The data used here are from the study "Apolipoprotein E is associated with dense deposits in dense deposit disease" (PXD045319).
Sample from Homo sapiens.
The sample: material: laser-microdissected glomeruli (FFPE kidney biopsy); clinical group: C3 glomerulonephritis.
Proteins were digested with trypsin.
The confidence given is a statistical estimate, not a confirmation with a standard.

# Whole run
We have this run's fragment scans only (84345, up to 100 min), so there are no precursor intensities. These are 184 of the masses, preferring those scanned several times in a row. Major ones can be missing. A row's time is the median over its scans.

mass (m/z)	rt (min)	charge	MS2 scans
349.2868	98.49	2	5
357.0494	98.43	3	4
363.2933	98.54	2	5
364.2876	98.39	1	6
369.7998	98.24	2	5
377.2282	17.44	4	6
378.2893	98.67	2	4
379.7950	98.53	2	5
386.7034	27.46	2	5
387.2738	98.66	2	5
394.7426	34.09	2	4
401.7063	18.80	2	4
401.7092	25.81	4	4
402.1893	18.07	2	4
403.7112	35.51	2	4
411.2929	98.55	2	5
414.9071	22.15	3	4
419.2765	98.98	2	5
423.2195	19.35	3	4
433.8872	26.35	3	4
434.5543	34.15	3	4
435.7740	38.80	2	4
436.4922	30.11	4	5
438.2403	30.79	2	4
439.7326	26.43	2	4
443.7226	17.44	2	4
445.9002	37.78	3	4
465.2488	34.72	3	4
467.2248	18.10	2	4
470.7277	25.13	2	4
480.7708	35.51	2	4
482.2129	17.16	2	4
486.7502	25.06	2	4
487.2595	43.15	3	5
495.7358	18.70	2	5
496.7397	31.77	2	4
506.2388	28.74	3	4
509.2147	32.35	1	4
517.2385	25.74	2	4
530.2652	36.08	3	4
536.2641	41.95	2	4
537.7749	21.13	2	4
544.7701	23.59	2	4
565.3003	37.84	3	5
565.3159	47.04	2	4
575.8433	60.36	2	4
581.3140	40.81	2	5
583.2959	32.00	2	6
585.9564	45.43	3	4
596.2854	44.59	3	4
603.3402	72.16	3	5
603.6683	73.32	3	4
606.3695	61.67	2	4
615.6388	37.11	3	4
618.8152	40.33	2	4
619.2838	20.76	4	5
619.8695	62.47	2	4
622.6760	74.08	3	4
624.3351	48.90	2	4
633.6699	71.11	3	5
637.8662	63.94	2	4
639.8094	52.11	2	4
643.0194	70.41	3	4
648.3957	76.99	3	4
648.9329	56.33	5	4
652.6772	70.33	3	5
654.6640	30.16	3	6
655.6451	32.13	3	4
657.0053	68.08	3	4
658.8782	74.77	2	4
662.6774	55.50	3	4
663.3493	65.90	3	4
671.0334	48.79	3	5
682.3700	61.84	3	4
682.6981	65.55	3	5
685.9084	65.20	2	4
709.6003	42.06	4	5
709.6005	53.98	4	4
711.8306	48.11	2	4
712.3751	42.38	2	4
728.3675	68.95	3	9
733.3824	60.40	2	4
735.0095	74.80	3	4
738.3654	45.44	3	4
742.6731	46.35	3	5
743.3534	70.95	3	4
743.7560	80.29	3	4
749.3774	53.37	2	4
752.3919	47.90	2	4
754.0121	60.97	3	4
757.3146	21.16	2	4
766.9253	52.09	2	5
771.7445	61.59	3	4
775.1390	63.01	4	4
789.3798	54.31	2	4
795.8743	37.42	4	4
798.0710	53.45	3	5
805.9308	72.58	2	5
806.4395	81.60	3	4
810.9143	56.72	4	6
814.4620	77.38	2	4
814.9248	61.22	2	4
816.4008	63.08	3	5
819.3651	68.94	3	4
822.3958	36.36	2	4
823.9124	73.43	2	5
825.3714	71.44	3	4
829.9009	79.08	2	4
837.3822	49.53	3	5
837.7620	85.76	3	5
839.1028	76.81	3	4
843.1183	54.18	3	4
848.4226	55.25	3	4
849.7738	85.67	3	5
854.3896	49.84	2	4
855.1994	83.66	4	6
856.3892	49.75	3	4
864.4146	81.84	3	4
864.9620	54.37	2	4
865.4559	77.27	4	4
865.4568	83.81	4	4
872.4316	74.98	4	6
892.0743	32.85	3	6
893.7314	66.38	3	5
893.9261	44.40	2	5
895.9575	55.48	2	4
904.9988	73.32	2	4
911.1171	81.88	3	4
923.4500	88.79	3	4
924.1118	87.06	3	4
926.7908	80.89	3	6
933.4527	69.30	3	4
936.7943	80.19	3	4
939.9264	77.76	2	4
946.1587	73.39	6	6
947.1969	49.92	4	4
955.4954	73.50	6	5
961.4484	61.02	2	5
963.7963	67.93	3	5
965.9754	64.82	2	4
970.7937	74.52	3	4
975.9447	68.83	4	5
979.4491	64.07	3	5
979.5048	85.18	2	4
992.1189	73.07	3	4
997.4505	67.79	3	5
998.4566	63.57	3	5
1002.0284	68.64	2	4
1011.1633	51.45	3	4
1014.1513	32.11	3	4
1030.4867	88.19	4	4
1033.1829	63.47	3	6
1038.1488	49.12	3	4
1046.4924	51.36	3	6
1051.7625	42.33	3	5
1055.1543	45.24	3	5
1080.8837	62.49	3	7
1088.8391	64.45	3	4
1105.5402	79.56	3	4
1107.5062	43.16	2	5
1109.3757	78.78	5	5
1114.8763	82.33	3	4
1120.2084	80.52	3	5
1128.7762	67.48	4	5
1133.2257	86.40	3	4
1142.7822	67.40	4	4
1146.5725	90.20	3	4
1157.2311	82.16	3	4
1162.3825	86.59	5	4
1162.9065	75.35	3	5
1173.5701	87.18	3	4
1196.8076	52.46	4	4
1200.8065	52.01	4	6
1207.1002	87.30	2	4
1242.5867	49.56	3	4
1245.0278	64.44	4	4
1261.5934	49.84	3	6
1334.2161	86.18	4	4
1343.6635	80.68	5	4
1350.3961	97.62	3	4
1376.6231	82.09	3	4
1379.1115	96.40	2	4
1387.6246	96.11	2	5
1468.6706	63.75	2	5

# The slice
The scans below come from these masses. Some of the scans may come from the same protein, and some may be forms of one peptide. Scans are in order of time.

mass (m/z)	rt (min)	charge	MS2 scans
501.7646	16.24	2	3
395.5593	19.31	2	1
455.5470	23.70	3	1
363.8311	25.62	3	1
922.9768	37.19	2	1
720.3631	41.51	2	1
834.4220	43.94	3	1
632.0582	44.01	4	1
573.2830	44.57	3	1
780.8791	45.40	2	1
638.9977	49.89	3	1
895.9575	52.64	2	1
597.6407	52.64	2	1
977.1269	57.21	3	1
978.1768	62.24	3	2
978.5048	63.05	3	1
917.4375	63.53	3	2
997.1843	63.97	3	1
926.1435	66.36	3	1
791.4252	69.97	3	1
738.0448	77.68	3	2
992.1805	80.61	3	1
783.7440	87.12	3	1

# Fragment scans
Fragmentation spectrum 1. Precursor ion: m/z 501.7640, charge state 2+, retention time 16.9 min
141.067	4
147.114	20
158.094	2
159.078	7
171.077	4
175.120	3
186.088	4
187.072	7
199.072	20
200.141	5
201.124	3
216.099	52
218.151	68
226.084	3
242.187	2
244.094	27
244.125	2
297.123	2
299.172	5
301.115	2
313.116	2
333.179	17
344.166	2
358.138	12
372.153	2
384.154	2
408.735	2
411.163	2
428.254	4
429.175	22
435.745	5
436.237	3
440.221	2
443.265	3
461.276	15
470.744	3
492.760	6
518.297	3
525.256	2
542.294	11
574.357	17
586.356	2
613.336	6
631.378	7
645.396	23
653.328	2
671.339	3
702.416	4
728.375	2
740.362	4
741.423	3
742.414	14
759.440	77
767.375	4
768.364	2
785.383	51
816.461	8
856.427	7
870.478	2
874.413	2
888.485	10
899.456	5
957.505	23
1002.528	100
Peptide matches:
1. (cam)-GENALKDAK 75%
2. another sequence or form 25%
Peaks accounted for: 1002.53 = p, 759.44 = y7, 218.15 = y2, 216.10 = a2, 785.38 = b7, 244.09 = b2, 645.40 = y6, 429.18 = b4, 147.11 = y1, 574.36 = y5, 333.18 = y3, 461.28 = y4, 742.41 = y7-NH3, 358.14 = b3, 888.49 = y8, 159.08 = internal-DA-CO, 187.07 = internal-DA, 856.43 = b8, 492.76 = p-H2O++, 299.17 = internal-NAL, 200.14 = y2-H2O, 435.75 = y8-H2O++, 186.09 = internal-NA, 767.38 = b7-H2O, 428.25 = internal-ALKD, 443.27 = y4-H2O, 226.08 = b2-H2O, 741.42 = y7-H2O, 201.12 = y2-NH3, 158.09 = internal-NA-CO, 768.36 = b7-NH3, 653.33 = b6-NH3, 411.16 = b4-H2O, 242.19 = internal-LK, 870.48 = y8-H2O

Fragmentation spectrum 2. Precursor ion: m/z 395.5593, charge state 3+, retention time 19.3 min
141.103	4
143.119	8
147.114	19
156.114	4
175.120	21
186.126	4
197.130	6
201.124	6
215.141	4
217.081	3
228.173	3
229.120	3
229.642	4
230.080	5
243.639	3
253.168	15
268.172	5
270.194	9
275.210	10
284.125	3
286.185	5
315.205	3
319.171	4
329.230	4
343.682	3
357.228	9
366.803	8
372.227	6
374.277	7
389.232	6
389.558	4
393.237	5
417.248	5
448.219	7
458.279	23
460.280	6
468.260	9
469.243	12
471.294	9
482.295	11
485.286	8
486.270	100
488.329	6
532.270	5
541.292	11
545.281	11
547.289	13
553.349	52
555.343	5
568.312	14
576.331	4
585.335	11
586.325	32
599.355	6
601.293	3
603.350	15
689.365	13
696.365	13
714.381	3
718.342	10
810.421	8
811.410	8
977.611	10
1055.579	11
Peptide matches:
1. LRSEIDN(-nh3)VKK 75%
2. another sequence or form 25%
Peaks accounted for: 486.27 = b4, 586.33 = y5, 147.11 = y1, 253.17 = b2-NH3, 568.31 = y5-H2O, 696.37 = b6-H2O, 469.24 = b4-NH3, 275.21 = y2, 471.29 = y4, 468.26 = b4-H2O, 357.23 = b3, 270.19 = b2, 811.41 = b7, 374.28 = y3, 599.36 = b5, 201.12 = internal-ID-CO, 389.56 = p-H2O+++, 329.23 = a3, 714.38 = b6, 217.08 = internal-SE, 228.17 = internal-VK, 229.12 = internal-ID, 243.64 = b4++

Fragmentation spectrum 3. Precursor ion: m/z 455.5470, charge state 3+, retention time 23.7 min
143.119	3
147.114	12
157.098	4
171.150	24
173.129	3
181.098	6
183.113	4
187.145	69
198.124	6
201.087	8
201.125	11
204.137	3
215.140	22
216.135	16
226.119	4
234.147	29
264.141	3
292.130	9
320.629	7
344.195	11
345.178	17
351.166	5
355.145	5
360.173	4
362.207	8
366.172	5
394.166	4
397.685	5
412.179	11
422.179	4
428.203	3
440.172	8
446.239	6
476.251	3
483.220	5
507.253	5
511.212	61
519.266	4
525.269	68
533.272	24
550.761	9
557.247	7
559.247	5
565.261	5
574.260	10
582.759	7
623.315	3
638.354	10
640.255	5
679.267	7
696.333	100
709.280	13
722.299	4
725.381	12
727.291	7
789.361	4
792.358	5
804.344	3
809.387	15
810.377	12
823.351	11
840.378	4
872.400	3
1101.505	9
Peptide matches:
1. SKAEAESLYQSK + an aluminium ion in place of three protons (+23.958 Da) (site open) 90%
Peaks accounted for: 525.27 = y4, 511.21 = b5, 234.15 = y2, 345.18 = y3-NH3, 216.14 = b2, 709.28 = b7-H2O, 147.11 = y1, 725.38 = y6, 201.13 = internal-SL, 823.35 = b8-NH3, 412.18 = b8-NH3++, 344.20 = y3-H2O, 638.35 = y5, 292.13 = internal-YQ, 362.21 = y3, 440.17 = b4, 201.09 = internal-AE, 727.29 = b7, 557.25 = b10-H2O++, 320.63 = b6++, 198.12 = b2-H2O, 640.26 = b6, 507.25 = y4-H2O, 483.22 = a5, 355.15 = b7-H2O++, 840.38 = b8, 183.11 = internal-SL-H2O, 173.13 = internal-SL-CO

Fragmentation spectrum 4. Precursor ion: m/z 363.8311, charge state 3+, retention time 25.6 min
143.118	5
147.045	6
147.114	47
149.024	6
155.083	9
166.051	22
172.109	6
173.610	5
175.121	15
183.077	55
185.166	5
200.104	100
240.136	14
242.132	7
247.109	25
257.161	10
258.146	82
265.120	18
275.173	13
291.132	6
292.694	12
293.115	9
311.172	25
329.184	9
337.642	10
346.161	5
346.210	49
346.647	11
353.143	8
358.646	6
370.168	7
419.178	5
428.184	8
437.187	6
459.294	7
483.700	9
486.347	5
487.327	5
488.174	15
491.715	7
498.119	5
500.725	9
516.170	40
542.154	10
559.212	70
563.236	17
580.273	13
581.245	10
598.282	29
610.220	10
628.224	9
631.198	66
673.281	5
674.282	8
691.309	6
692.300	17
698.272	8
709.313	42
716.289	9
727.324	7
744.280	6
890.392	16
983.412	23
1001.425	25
Peptide matches:
1. AQYEDIAQK with an aluminium ion in place of three protons (+23.958 Da) (unlocalised) 90%
Peaks accounted for: 200.10 = b2, 258.15 = y2-NH3, 631.20 = b5, 183.08 = b2-NH3, 346.21 = y3, 147.11 = y1, 709.31 = y6-H2O, 598.28 = y5, 1001.43 = y8-NH3, 265.12 = internal-YE-CO, 890.39 = y7, 580.27 = y5-H2O, 275.17 = y2, 257.16 = y2-H2O, 716.29 = a6, 329.18 = y3-NH3, 293.12 = internal-YE, 500.73 = y8-H2O++, 727.32 = y6, 459.29 = y4, 172.11 = a2, 744.28 = b6, 291.13 = y5-NH3++, 437.19 = y7-NH3++, 173.61 = y3++

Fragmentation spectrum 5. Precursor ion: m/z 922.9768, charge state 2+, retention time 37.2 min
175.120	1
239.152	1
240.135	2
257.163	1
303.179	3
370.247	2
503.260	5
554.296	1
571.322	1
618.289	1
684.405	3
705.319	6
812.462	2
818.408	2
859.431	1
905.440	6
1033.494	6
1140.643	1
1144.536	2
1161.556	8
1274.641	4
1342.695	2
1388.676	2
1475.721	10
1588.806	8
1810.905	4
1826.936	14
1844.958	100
Peptide matches:
1. KQISNLQQSISDAEQR 99%
Peaks accounted for: 1844.96 = p, 1475.72 = y13, 1588.81 = y14, 1161.56 = y10, 705.32 = y6, 905.44 = y8, 1033.49 = y9, 503.26 = y4, 1274.64 = y11, 303.18 = y2, 684.41 = b6, 370.25 = b3, 1342.70 = b12, 812.46 = b7, 240.14 = b2-NH3, 1388.68 = y12, 818.41 = y7, 1144.54 = y10-NH3, 1140.64 = b10, 239.15 = b2-H2O, 618.29 = y5, 175.12 = y1, 257.16 = b2, 554.30 = b5-NH3, 571.32 = b5

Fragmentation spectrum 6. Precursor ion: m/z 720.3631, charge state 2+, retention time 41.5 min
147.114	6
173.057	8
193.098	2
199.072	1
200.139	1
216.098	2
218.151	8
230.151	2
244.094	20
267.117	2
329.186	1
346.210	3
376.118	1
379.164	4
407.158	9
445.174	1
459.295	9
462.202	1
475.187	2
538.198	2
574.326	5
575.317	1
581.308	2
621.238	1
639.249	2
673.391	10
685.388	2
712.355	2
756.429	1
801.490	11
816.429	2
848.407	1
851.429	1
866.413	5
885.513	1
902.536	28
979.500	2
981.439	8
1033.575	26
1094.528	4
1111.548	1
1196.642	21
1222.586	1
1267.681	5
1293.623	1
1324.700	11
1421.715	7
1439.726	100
Peptide matches:
1. DGAYMTKVDLQAK 99%
Peaks accounted for: 1439.73 = p, 902.54 = y8, 1033.58 = y9, 1196.64 = y10, 244.09 = b3, 1324.70 = y12, 801.49 = y7, 673.39 = y6, 407.16 = b4, 459.30 = y4, 218.15 = y2, 173.06 = b2, 981.44 = b9, 147.11 = y1, 1267.68 = y11, 574.33 = y5, 866.41 = b8, 1094.53 = b10, 379.16 = a4, 346.21 = y3, 216.10 = a3, 639.25 = b6, 538.20 = b5, 230.15 = internal-TK, 1293.62 = b12, 329.19 = y3-NH3, 848.41 = b8-H2O, 1222.59 = b11, 885.51 = y8-NH3, 200.14 = y2-H2O, 621.24 = b6-H2O

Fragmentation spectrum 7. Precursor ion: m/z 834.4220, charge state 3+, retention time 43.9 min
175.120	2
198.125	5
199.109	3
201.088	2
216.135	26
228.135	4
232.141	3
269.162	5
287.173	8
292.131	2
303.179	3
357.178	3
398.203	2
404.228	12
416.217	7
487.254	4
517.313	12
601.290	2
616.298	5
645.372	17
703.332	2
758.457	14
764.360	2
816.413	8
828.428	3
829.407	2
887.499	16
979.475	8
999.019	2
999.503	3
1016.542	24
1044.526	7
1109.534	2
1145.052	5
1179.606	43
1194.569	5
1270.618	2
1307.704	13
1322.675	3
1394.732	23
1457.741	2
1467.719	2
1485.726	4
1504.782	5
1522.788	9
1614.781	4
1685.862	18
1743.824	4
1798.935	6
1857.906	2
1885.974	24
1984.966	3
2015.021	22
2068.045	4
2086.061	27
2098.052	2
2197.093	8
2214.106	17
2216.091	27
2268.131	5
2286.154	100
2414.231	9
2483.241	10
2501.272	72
Peptide matches:
1. SKAEAESLYQSKYEELQITAGR 99%
Peaks accounted for: 2286.15 = y20, 2501.27 = p, 1179.61 = y10, 2086.06 = y18, 216.14 = b2, 1016.54 = y9, 1885.97 = y16, 1394.73 = y12, 2015.02 = y17, 1685.86 = y14, 645.37 = y6, 887.50 = y8, 758.46 = y7, 1307.70 = y11, 404.23 = y4, 517.31 = y5, 1522.79 = y13, 2414.23 = y21, 816.41 = b8, 2197.09 = y19-H2O, 979.48 = b9, 287.17 = b3, 416.22 = b4, 1798.94 = y15, 2268.13 = y20-H2O, 616.30 = b6, 269.16 = b3-H2O, 1504.78 = y13-H2O, 198.13 = b2-H2O, 1194.57 = b11, 1485.73 = b13, 1743.82 = b15, 1614.78 = b14, 487.25 = b5, 2068.05 = y18-H2O, 1984.97 = b17, 828.43 = p-H2O+++, 303.18 = y3, 1322.68 = b12, 232.14 = y2, 199.11 = b2-NH3, 703.33 = b7, 999.02 = y17-H2O++, 292.13 = internal-YQ, 398.20 = b4-H2O, 201.09 = internal-AE, 1457.74 = a13, 2098.05 = b18, 1467.72 = b13-H2O, 175.12 = y1

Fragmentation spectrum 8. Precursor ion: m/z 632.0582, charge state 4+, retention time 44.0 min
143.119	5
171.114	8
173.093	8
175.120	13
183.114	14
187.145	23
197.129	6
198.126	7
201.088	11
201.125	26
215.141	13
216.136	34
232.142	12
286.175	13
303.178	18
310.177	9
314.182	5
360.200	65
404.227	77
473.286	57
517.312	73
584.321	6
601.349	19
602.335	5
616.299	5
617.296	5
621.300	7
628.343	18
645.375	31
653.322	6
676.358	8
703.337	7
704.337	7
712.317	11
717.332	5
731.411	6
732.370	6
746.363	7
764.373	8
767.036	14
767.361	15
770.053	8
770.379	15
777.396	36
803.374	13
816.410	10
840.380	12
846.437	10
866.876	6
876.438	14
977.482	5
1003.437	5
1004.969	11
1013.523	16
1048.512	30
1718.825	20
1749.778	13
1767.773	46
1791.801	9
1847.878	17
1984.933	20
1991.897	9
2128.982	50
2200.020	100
Relative to scan 7, this peptide measures about 23.96 Da heavier. The peaks in common include scan 7's b7, b8, y1, y2, y3, y4, y5 and y6. Moved by the same mass: that scan's b15 to 1767.77.
Peptide matches:
1. SKAEAESLYQSKYEELQITAGR with an aluminium ion in place of three protons (+23.958 Da); the site is not settled 90%
Peaks accounted for: 404.23 = y4, 517.31 = y5, 1767.77 = b15, 216.14 = b2, 645.38 = y6, 628.34 = y6-NH3, 303.18 = y3, 175.12 = y1, 1749.78 = b15-H2O, 286.18 = internal-ITA, 232.14 = y2, 1004.97 = b17++, 816.41 = b8, 1991.90 = b17-NH3, 703.34 = b7, 198.13 = b2-H2O, 653.32 = b12-NH3++, 314.18 = y6-H2O++, 616.30 = b6

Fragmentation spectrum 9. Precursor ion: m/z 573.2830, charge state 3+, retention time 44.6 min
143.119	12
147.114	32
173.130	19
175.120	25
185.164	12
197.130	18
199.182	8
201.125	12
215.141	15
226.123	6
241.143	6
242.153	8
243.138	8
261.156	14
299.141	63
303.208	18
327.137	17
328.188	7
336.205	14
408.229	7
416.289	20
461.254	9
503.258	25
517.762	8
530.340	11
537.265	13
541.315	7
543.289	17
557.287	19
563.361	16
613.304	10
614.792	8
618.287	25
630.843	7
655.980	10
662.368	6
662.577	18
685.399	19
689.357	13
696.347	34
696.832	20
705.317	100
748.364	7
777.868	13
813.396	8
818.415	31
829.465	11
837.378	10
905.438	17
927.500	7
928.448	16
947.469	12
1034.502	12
Peptide matches:
1. Q(deam)ISNLQQSISDAEQR 40%
2. QISN(deam)LQQSISDAEQR 40%
3. QISNLQ(deam)QSISDAEQR 10%
4. QISNLQQ(deam)SISDAEQR 5%
The site of the modification is ambiguous.
Peaks accounted for, taking the likeliest candidate: 705.32 = y6, 818.42 = y7, 503.26 = y4, 618.29 = y5, 175.12 = y1, 557.29 = b5, 905.44 = y8, 215.14 = a2, 243.14 = b2

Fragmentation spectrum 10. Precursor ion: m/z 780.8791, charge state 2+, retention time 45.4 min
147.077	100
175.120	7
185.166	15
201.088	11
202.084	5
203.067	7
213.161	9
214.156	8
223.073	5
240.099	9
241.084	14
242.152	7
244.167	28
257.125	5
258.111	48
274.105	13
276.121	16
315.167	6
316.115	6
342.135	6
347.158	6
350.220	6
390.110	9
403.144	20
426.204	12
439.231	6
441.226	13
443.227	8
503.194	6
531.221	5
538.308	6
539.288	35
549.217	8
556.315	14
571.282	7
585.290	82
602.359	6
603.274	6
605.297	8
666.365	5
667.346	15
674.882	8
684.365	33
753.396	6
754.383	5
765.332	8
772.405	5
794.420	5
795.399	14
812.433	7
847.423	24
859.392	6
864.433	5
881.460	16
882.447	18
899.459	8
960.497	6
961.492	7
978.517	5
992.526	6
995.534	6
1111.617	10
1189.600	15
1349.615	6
Peptide matches:
1. QISNLQQSISDAEQ 99%
Peaks accounted for: 147.08 = y1, 258.11 = y2-H2O, 539.29 = b5-NH3, 684.37 = b6, 881.46 = b8-H2O, 276.12 = y2, 667.35 = b6-NH3, 795.40 = b7-NH3, 556.32 = b5, 274.11 = internal-SDA, 426.20 = b4-NH3, 201.09 = internal-AE, 443.23 = b4, 214.16 = a2, 549.22 = y5, 899.46 = b8, 242.15 = b2, 812.43 = b7, 203.07 = internal-SD, 315.17 = internal-ISN, 347.16 = y3, 316.12 = internal-DAE, 859.39 = y8-H2O, 202.08 = internal-SN, 666.37 = b6-H2O, 794.42 = b7-H2O, 257.13 = internal-QQ

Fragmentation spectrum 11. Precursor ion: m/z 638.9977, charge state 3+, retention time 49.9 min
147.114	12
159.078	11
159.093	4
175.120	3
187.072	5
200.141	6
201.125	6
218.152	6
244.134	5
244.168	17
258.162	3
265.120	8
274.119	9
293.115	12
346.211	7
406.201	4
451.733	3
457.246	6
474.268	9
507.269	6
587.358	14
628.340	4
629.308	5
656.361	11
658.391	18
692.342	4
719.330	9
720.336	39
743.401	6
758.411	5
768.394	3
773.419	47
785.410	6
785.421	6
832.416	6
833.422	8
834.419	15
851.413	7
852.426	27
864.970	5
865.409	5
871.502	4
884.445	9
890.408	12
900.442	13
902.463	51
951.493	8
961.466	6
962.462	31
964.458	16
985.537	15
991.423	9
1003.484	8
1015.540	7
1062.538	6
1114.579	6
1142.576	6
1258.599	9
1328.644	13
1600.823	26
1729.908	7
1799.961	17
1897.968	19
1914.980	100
Peptide matches:
1. DAKN(deam)KLNDLEDALQQAK 75%
2. DAKNKLN(deam)DLEDALQQAK 5%
3. another sequence or form 20%
The site of the modification is ambiguous.
Peaks accounted for, taking the likeliest candidate: 1914.98 = p, 902.46 = y8, 773.42 = y7, 1600.82 = y14, 658.39 = y6, 1799.96 = y16, 587.36 = y5, 900.44 = b8, 1328.64 = b12, 147.11 = y1, 159.08 = a2, 884.45 = y8-H2O, 474.27 = y4, 1015.54 = y9, 346.21 = y3, 743.40 = y13++, 507.27 = b9++, 457.25 = y4-NH3, 218.15 = y2, 201.13 = y2-NH3, 200.14 = y2-H2O, 1142.58 = b10, 1114.58 = a10, 785.41 = b7, 864.97 = y15++, 187.07 = b2, 629.31 = b11++, 768.39 = b7-NH3, 451.73 = y8++

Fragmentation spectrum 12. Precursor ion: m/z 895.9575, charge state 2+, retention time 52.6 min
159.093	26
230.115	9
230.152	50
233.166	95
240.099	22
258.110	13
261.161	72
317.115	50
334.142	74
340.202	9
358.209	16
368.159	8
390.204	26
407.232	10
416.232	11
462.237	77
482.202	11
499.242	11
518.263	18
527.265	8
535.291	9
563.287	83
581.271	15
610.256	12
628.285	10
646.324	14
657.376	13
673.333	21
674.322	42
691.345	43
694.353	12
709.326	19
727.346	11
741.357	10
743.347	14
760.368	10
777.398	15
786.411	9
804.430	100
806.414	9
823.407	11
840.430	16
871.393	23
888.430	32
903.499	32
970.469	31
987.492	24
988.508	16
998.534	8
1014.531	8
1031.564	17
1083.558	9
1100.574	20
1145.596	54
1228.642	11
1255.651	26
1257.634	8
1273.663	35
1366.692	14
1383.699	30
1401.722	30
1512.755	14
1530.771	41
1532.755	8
Peptide matches:
1. FLEQQNQVLQTKWE 99%
Peaks accounted for: 804.43 = y6, 233.17 = a2, 563.29 = y4, 462.24 = y3, 334.14 = y2, 261.16 = b2, 1145.60 = y9, 230.15 = internal-TK, 691.35 = y5, 674.32 = y5-NH3, 1530.77 = y12, 1273.66 = y10, 888.43 = b7, 903.50 = y7, 970.47 = b8-NH3, 1401.72 = y11, 1383.70 = y11-H2O, 159.09 = immonium W, 1255.65 = y10-H2O, 390.20 = b3, 987.49 = b8, 871.39 = b7-NH3, 240.10 = internal-EQ-H2O, 673.33 = y5-H2O, 1100.57 = b9, 518.26 = b4, 1031.56 = y8, 358.21 = internal-QTK, 646.32 = b5, 1512.76 = y12-H2O, 743.35 = b6-NH3, 258.11 = internal-EQ, 416.23 = internal-TKW, 1228.64 = b10, 760.37 = b6, 340.20 = internal-QTK-H2O, 1083.56 = b9-NH3, 230.12 = internal-QT, 1014.53 = y8-NH3

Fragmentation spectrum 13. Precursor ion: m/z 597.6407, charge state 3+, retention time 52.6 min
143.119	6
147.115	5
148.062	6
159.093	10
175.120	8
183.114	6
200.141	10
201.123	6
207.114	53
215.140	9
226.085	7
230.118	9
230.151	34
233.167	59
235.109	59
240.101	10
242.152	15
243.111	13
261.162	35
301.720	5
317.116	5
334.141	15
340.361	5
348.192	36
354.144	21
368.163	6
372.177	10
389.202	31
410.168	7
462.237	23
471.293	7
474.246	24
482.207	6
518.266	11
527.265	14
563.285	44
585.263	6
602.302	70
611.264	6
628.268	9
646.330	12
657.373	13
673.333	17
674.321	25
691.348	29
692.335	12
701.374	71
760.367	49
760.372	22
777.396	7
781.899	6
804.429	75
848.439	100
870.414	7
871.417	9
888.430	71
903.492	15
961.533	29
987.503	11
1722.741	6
The same neutral mass as scan 12, at another charge and at about the same time. The peaks in common include that scan's b7, b8, y2, y3, y4, y5, y6 and y7.
Peptide matches:
1. FLEQQNQVLQTKWE 99%
Peaks accounted for: 804.43 = y6, 701.37 = y11++, 888.43 = b7, 233.17 = a2, 760.37 = b6, 563.29 = y4, 261.16 = b2, 691.35 = y5, 674.32 = y5-NH3, 462.24 = y3, 673.33 = y5-H2O, 903.49 = y7, 334.14 = y2, 646.33 = b5, 987.50 = b8, 518.27 = b4, 159.09 = immonium W, 871.42 = b7-NH3, 471.29 = internal-LQTK, 870.41 = b7-H2O, 148.06 = y1

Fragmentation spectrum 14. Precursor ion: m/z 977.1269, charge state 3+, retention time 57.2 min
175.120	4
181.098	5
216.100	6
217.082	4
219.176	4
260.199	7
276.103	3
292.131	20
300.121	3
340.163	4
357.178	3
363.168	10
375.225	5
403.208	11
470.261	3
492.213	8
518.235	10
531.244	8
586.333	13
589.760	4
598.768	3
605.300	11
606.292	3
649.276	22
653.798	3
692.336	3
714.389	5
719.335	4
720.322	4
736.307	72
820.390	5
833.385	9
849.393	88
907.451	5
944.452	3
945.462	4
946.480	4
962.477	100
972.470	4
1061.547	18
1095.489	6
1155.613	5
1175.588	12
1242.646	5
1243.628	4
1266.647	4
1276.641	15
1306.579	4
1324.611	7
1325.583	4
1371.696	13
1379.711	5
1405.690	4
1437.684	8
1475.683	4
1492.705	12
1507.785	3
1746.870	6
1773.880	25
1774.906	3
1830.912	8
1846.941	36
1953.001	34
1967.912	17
Peptide matches:
1. YQAELSQM(ox)QTQISETNVILSMDNNR 99%
Peaks accounted for: 962.48 = y8, 849.39 = y7, 736.31 = y6, 649.28 = y5, 292.13 = b2, 1061.55 = y9, 1967.91 = b17, 1276.64 = y11, 1175.59 = y10, 1492.71 = y13, 403.21 = y3, 605.30 = b5, 363.17 = b3, 518.24 = y4, 492.21 = b4, 1437.68 = b12, 1095.49 = b9, 216.10 = internal-SQ, 820.39 = b7, 175.12 = y1, 1306.58 = b11-H2O, 217.08 = internal-SE, 1475.68 = y13-NH3, 1405.69 = y12, 945.46 = y8-NH3, 276.10 = internal-QM(ox), 692.34 = b6

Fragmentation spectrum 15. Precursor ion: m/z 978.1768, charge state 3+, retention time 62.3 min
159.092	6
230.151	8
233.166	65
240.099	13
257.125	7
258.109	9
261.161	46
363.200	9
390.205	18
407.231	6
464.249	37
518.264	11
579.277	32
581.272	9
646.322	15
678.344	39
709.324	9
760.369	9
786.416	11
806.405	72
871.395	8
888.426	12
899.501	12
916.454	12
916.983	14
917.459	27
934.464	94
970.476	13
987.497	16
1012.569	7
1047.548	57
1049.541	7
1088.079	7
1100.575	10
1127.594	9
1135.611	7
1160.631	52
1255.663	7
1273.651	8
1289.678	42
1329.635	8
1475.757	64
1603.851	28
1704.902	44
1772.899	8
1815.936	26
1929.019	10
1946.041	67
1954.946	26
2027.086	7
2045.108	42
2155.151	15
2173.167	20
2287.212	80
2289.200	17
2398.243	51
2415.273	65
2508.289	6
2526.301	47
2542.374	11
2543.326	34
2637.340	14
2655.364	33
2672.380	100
Compared with scan 12, this peptide measures about 1141.61 Da heavier. Shared peaks include that scan's b2, b3, b4, b5, b6, b7, b8 and b9. Moved by the same mass: that scan's y2 to 1475.76 (y12 here), y3 to 1603.85 (y13 here), y4 to 1704.90 (y14 here), y6 to 1946.04 (y16 here), y7 to 2045.11 (y17 here).
Peptide matches:
1. FLEQQNQVLQTKWELLQQVDTSTR 99%
Peaks accounted for: 2672.38 = y22, 934.46 = y8, 2287.21 = y19, 806.41 = y7, 1946.04 = y16, 233.17 = a2, 2415.27 = y20, 1475.76 = y12, 1047.55 = y9, 1160.63 = y10, 2398.24 = y20-NH3, 2526.30 = y21-NH3, 261.16 = b2, 1704.90 = y14, 1289.68 = y11, 2045.11 = y17, 678.34 = y6, 464.25 = y4, 2543.33 = y21, 2655.36 = y22-NH3, 579.28 = y5, 1603.85 = y13, 1815.94 = y15-NH3, 2173.17 = y18, 390.21 = b3, 987.50 = b8, 2155.15 = y18-H2O, 646.32 = b5, 916.98 = y15++, 240.10 = internal-EQ-H2O, 970.48 = b8-NH3, 916.45 = y8-H2O, 888.43 = b7, 518.26 = b4, 1100.58 = b9, 1929.02 = y16-NH3, 760.37 = b6, 363.20 = y3, 258.11 = internal-EQ, 1772.90 = b14, 230.15 = internal-TK, 871.40 = b7-NH3, 2027.09 = y17-H2O, 257.13 = internal-QQ, 159.09 = immonium W

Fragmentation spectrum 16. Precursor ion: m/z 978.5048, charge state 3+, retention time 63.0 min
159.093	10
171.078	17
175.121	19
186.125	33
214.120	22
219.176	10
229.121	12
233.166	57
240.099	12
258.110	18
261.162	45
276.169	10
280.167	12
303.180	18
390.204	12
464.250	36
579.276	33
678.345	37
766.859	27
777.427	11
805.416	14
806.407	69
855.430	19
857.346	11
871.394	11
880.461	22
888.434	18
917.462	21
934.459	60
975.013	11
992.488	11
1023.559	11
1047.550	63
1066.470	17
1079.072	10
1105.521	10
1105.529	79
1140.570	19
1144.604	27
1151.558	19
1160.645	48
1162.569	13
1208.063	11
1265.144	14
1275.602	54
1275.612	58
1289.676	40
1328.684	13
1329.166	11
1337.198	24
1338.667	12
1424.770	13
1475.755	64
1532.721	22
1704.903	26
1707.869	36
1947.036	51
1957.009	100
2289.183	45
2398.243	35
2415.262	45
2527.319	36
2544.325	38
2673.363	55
Against scan 15, the neutral mass is about 0.98 Da heavier. Recurring here: that scan's y6, y7, y8, y9, y10, y11, y12 and y14. Moved by the same mass: scan 15's y16 to 1947.04, y21 to 2544.33, y22 to 2673.36.
Peptide matches:
1. FLEQQNQVLQ(deam)TKWELLQQVDTSTR 98%
Peaks accounted for: 806.41 = y7, 1475.76 = y12, 1047.55 = y9, 934.46 = y8, 233.17 = a2, 2673.36 = y22, 1947.04 = y16, 1160.65 = y10, 261.16 = b2, 1289.68 = y11, 2544.33 = y21, 678.35 = y6, 464.25 = y4, 2527.32 = y21-NH3, 2398.24 = y20-H2O, 579.28 = y5, 1144.60 = y19++, 1704.90 = y14, 1337.20 = y22++, 175.12 = y1, 888.43 = b7, 258.11 = internal-EQ, 1328.68 = y22-NH3++, 390.20 = b3, 240.10 = internal-EQ-H2O, 871.39 = b7-NH3, 1023.56 = y17++, 276.17 = y2, 159.09 = immonium W, 1079.07 = y18-NH3++

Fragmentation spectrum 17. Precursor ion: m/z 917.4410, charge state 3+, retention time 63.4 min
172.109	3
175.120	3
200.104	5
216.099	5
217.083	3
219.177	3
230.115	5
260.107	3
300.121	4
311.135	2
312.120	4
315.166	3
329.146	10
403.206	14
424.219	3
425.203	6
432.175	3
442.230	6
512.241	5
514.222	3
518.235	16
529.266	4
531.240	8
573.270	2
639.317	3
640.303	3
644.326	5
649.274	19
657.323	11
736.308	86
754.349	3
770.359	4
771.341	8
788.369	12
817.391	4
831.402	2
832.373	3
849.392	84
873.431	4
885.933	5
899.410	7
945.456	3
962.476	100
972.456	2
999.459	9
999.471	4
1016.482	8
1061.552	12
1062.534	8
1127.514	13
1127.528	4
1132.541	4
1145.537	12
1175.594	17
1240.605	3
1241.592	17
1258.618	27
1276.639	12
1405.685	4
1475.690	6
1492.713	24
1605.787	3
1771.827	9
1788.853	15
Against scan 14, this peptide measures about 179.06 Da lighter. The peaks in common include that scan's y6, y7, y8, y9, y10, y11, y12 and y13. Moved by the same mass: that scan's b12 to 1258.62 (b11 here), b17 to 1788.85 (b16 here).
Peptide matches:
1. QAELSQMQTQISETNVILSMDNNR 99%
Peaks accounted for: 962.48 = y8, 736.31 = y6, 849.39 = y7, 1258.62 = b11, 1492.71 = y13, 649.27 = y5, 1175.59 = y10, 1241.59 = b11-NH3, 518.24 = y4, 1788.85 = b16, 403.21 = y3, 1127.51 = b10-H2O, 1145.54 = b10, 788.37 = b7, 1276.64 = y11, 1061.55 = y9, 657.32 = b6, 329.15 = b3, 1771.83 = b16-NH3, 999.46 = b9-H2O, 771.34 = b7-NH3, 899.41 = b8-NH3, 425.20 = y7++, 1475.69 = y13-NH3, 442.23 = b4, 230.12 = internal-QT, 512.24 = b5-NH3, 200.10 = b2, 216.10 = internal-SQ, 770.36 = b7-H2O, 529.27 = b5, 1405.69 = y12, 312.12 = b3-NH3, 1605.79 = y14, 832.37 = y7-NH3, 175.12 = y1, 432.18 = internal-SETN, 217.08 = internal-SE, 640.30 = b6-NH3, 1240.61 = b11-H2O, 260.11 = internal-QM, 639.32 = b6-H2O, 424.22 = b4-H2O, 172.11 = a2, 945.46 = y8-NH3, 315.17 = internal-TNV, 311.14 = b3-H2O

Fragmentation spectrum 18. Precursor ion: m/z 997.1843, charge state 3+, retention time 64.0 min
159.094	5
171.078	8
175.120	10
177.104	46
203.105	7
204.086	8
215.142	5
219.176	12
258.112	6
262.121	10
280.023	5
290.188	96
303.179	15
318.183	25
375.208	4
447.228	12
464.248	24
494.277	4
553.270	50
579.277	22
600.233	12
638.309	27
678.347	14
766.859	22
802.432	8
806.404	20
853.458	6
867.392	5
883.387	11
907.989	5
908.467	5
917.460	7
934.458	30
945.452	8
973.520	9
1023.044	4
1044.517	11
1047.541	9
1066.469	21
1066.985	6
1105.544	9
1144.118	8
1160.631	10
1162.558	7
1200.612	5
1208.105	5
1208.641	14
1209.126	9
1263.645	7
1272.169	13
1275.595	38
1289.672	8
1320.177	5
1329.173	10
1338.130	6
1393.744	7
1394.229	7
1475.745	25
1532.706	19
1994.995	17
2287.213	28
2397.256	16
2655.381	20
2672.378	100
Relative to scan 15, this peptide measures about 57.02 Da heavier. The peaks in common include that scan's y7, y8, y9, y10, y11, y12, y19 and y22. Moved by the same mass: scan 15's b2 to 318.18, b3 to 447.23, b7 to 945.45, b8 to 1044.52.
Peptide matches:
1. (cam)-FLEQQNQVLQTKWELLQQVDTSTR 70%
2. another sequence or form 30%
Peaks accounted for: 2672.38 = y22, 290.19 = a2, 177.10 = a1, 934.46 = y8, 2287.21 = y19, 318.18 = b2, 1475.75 = y12, 464.25 = y4, 579.28 = y5, 806.40 = y7, 2655.38 = y22-NH3, 2397.26 = y20-H2O, 678.35 = y6, 1272.17 = y21++, 447.23 = b3, 1044.52 = b8, 1160.63 = y10, 175.12 = y1, 973.52 = y16++, 1047.54 = y9, 1289.67 = y11, 1144.12 = y19++, 802.43 = y13++, 945.45 = b7, 1263.65 = b20++, 258.11 = internal-EQ, 907.99 = y15-H2O++, 908.47 = y15-NH3++, 159.09 = immonium W, 1023.04 = y17++

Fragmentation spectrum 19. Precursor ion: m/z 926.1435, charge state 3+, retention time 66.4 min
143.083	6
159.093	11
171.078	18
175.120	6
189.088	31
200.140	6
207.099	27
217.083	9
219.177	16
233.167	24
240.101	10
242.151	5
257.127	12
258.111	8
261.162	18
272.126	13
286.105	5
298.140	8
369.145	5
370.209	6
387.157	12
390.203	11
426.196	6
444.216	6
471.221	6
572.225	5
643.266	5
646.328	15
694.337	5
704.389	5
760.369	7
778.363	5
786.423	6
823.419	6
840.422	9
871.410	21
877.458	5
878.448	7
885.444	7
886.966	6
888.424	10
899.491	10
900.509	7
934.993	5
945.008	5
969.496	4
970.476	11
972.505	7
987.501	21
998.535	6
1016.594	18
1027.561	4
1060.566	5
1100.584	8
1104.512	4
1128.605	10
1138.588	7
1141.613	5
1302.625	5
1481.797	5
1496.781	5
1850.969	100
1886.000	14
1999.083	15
Relative to scan 15, this peptide measures about 156.10 Da lighter. The peaks in common include scan 15's b2, b3, b5, b6, b7, b8 and b9. Shifted by that mass: that scan's y3 to 207.10 (y2 here), y8 to 778.36 (y7 here).
Peptide matches:
1. FLEQQNQVLQTKWELLQQVDTST 99%
Peaks accounted for: 189.09 = y2-H2O, 207.10 = y2, 233.17 = a2, 987.50 = b8, 871.41 = b7-NH3, 261.16 = b2, 646.33 = b5, 1999.08 = b16, 1886.00 = b15, 257.13 = internal-QQ, 970.48 = b8-NH3, 390.20 = b3, 159.09 = immonium W, 888.42 = b7, 240.10 = internal-EQ-H2O, 217.08 = internal-DT, 1100.58 = b9, 258.11 = internal-EQ, 760.37 = b6, 878.45 = b14-NH3++, 370.21 = internal-LQQ, 471.22 = internal-QQVD, 886.97 = b14++, 242.15 = internal-LQ, 945.01 = y16++, 778.36 = y7, 934.99 = b15-NH3++, 1302.63 = y11-NH3, 969.50 = b8-H2O

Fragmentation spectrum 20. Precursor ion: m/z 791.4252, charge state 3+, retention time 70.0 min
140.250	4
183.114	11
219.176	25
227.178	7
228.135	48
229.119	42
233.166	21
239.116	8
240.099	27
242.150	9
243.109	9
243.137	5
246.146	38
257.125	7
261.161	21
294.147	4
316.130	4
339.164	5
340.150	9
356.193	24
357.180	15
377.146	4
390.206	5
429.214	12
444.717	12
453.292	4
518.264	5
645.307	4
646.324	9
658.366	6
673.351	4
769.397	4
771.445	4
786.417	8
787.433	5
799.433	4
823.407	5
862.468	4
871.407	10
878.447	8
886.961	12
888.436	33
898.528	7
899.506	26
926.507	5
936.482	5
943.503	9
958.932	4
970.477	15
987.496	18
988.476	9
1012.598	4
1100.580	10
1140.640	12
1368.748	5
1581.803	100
Compared with scan 19, this peptide measures about 404.15 Da lighter. Recurring here: scan 19's b2, b3, b5, b7, b8, b9 and b14++.
Peptide matches:
1. FLEQQNQVLQTKWELLQQV 99%
Peaks accounted for: 228.14 = y2-H2O, 229.12 = y2-NH3, 246.15 = y2, 888.44 = b7, 356.19 = y3-H2O, 233.17 = a2, 261.16 = b2, 987.50 = b8, 970.48 = b8-NH3, 357.18 = y3-NH3, 886.96 = b14++, 429.21 = internal-WEL, 1100.58 = b9, 871.41 = b7-NH3, 943.50 = b15++, 646.32 = b5, 878.45 = b14-NH3++, 1368.75 = y11-NH3, 390.21 = b3, 518.26 = b4

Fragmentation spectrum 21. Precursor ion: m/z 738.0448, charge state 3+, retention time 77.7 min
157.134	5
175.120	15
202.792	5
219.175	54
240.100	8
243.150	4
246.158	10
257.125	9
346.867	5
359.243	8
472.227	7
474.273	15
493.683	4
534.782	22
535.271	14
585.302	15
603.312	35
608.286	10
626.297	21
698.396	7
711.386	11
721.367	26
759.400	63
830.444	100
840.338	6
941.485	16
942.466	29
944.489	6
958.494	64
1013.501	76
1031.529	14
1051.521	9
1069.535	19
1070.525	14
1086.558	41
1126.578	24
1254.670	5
Peptide matches:
1. NKLNDLEDALQQAK(fo)EDLAR 90%
Peaks accounted for: 830.44 = y7, 1013.50 = b9, 958.49 = y8, 759.40 = y6, 1086.56 = y9, 603.31 = y5, 942.47 = b8, 1126.58 = b10, 534.78 = y9-H2O++, 1069.54 = y9-NH3, 941.49 = y8-NH3, 175.12 = y1, 474.27 = y4, 585.30 = b5, 535.27 = y9-NH3++, 246.16 = y2, 257.13 = internal-QQ, 359.24 = y3, 698.40 = b6, 243.15 = b2

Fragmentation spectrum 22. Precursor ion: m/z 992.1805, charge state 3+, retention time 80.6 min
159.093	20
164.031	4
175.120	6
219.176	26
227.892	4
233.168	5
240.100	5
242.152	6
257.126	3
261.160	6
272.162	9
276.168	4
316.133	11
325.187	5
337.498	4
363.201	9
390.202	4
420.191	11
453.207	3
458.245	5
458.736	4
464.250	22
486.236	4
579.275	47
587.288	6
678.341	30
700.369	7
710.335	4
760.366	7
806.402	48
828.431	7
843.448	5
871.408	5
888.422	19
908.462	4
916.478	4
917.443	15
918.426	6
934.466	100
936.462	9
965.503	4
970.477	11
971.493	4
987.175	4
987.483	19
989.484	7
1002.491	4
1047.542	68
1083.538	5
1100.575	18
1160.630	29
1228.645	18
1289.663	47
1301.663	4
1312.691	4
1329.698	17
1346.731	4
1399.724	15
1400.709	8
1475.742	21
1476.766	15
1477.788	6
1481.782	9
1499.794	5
Peptide matches: not identified

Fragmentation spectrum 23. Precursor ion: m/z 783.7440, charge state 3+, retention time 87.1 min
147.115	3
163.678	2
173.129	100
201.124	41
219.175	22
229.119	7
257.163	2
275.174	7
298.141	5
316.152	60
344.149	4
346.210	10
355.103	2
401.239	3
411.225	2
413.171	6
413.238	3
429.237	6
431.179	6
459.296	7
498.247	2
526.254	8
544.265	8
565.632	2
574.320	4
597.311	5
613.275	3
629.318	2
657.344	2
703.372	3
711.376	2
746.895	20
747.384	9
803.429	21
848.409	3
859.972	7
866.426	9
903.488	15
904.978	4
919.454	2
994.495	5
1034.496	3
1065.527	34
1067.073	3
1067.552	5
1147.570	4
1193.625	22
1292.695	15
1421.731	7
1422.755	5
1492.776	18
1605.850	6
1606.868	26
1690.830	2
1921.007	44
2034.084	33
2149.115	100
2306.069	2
Relative to scan 4, this peptide measures about 1259.74 Da heavier. The peaks in common include that scan's y1, y2, y3 and y4.
Peptide matches:
1. SLDLDSIIAEVKAQYEDIAQK 99%
Peaks accounted for: 2149.12 = y19, 173.13 = a2, 316.15 = b3, 1921.01 = y17, 201.12 = b2, 1065.53 = y9, 2034.08 = y18, 1193.63 = y10, 803.43 = y14++, 746.90 = y13++, 1492.78 = y13, 903.49 = y16++, 1292.70 = y11, 346.21 = y3, 866.43 = y7, 544.27 = b5, 526.25 = b5-H2O, 1421.73 = y12, 229.12 = internal-LD, 459.30 = y4, 275.17 = y2, 859.97 = y15++, 429.24 = b4, 431.18 = internal-DLDS, 1605.85 = y14, 597.31 = y10++, 298.14 = b3-H2O, 994.50 = y8, 574.32 = y5, 344.15 = internal-DLD, 848.41 = y7-H2O, 703.37 = y6, 401.24 = a4, 147.12 = y1, 613.28 = b6-H2O, 711.38 = y12++, 411.23 = b4-H2O, 257.16 = y2-H2O

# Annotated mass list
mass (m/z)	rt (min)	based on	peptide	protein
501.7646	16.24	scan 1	(cam)-GENALKDAK (uncertain)	KRT1 (or a close relative), a contaminant, if the peptide is right
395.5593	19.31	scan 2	LRSEIDN(-nh3)VKK (uncertain)	KRT1 (or a close relative), a contaminant, if the peptide is right
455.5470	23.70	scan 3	SKAEAESLYQSK plus an aluminium ion in place of three protons (+23.958 Da), site not determined	KRT1 (or a close relative), a contaminant
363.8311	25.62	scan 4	AQYEDIAQK with an aluminium ion in place of three protons (+23.958 Da) (unlocalised)	KRT1 (or a close relative), a contaminant
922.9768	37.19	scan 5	KQISNLQQSISDAEQR	KRT1 (or a close relative), a contaminant
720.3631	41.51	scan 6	DGAYMTKVDLQAK	KRT1 (or a close relative), a contaminant
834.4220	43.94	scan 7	SKAEAESLYQSKYEELQITAGR	KRT1 (or a close relative), a contaminant
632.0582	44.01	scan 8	SKAEAESLYQSKYEELQITAGR plus an aluminium ion in place of three protons (+23.958 Da), site not determined	KRT1 (or a close relative), a contaminant
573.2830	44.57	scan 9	Q(deam)ISNLQQSISDAEQR (site uncertain)	KRT1 (or a close relative), a contaminant
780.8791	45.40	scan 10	QISNLQQSISDAEQ	KRT1 (or a close relative), a contaminant
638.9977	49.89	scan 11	DAKN(deam)KLNDLEDALQQAK (uncertain)	KRT1 (or a close relative), a contaminant, if the peptide is right
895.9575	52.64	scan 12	FLEQQNQVLQTKWE	KRT1 (or a close relative), a contaminant
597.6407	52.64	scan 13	FLEQQNQVLQTKWE	KRT1 (or a close relative), a contaminant
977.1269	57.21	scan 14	YQAELSQM(ox)QTQISETNVILSMDNNR	KRT1 (or a close relative), a contaminant
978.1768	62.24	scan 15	FLEQQNQVLQTKWELLQQVDTSTR	KRT1 (or a close relative), a contaminant
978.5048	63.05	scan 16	FLEQQNQVLQ(deam)TKWELLQQVDTSTR	KRT1 (or a close relative), a contaminant
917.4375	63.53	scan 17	QAELSQMQTQISETNVILSMDNNR	KRT1 (or a close relative), a contaminant
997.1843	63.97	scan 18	(cam)-FLEQQNQVLQTKWELLQQVDTSTR (uncertain)	KRT1 (or a close relative), a contaminant, if the peptide is right
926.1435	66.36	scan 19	FLEQQNQVLQTKWELLQQVDTST	KRT1 (or a close relative), a contaminant
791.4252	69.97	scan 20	FLEQQNQVLQTKWELLQQV	KRT1 (or a close relative), a contaminant
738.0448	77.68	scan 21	NKLNDLEDALQQAK(fo)EDLAR	KRT1 (or a close relative), a contaminant
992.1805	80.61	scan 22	unlabelled	-
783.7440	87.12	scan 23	SLDLDSIIAEVKAQYEDIAQK	KRT1 (or a close relative), a contaminant

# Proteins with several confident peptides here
- Scans 3, 4, 5, 6, 7, 8, 9, 10, 12, 13, 14, 15, 16, 17, 19, 20, 21 and 23: 15 peptides of Keratin, type II cytoskeletal 1 (KRT1, P04264), a common contaminant. These scans cover residues 200-223, 292-304, 319-386, 417-432 and 442-460 of its 644 residues. 2 of the peptides could also come from a close relative. Scans 1, 2, 11 and 18 may belong here too.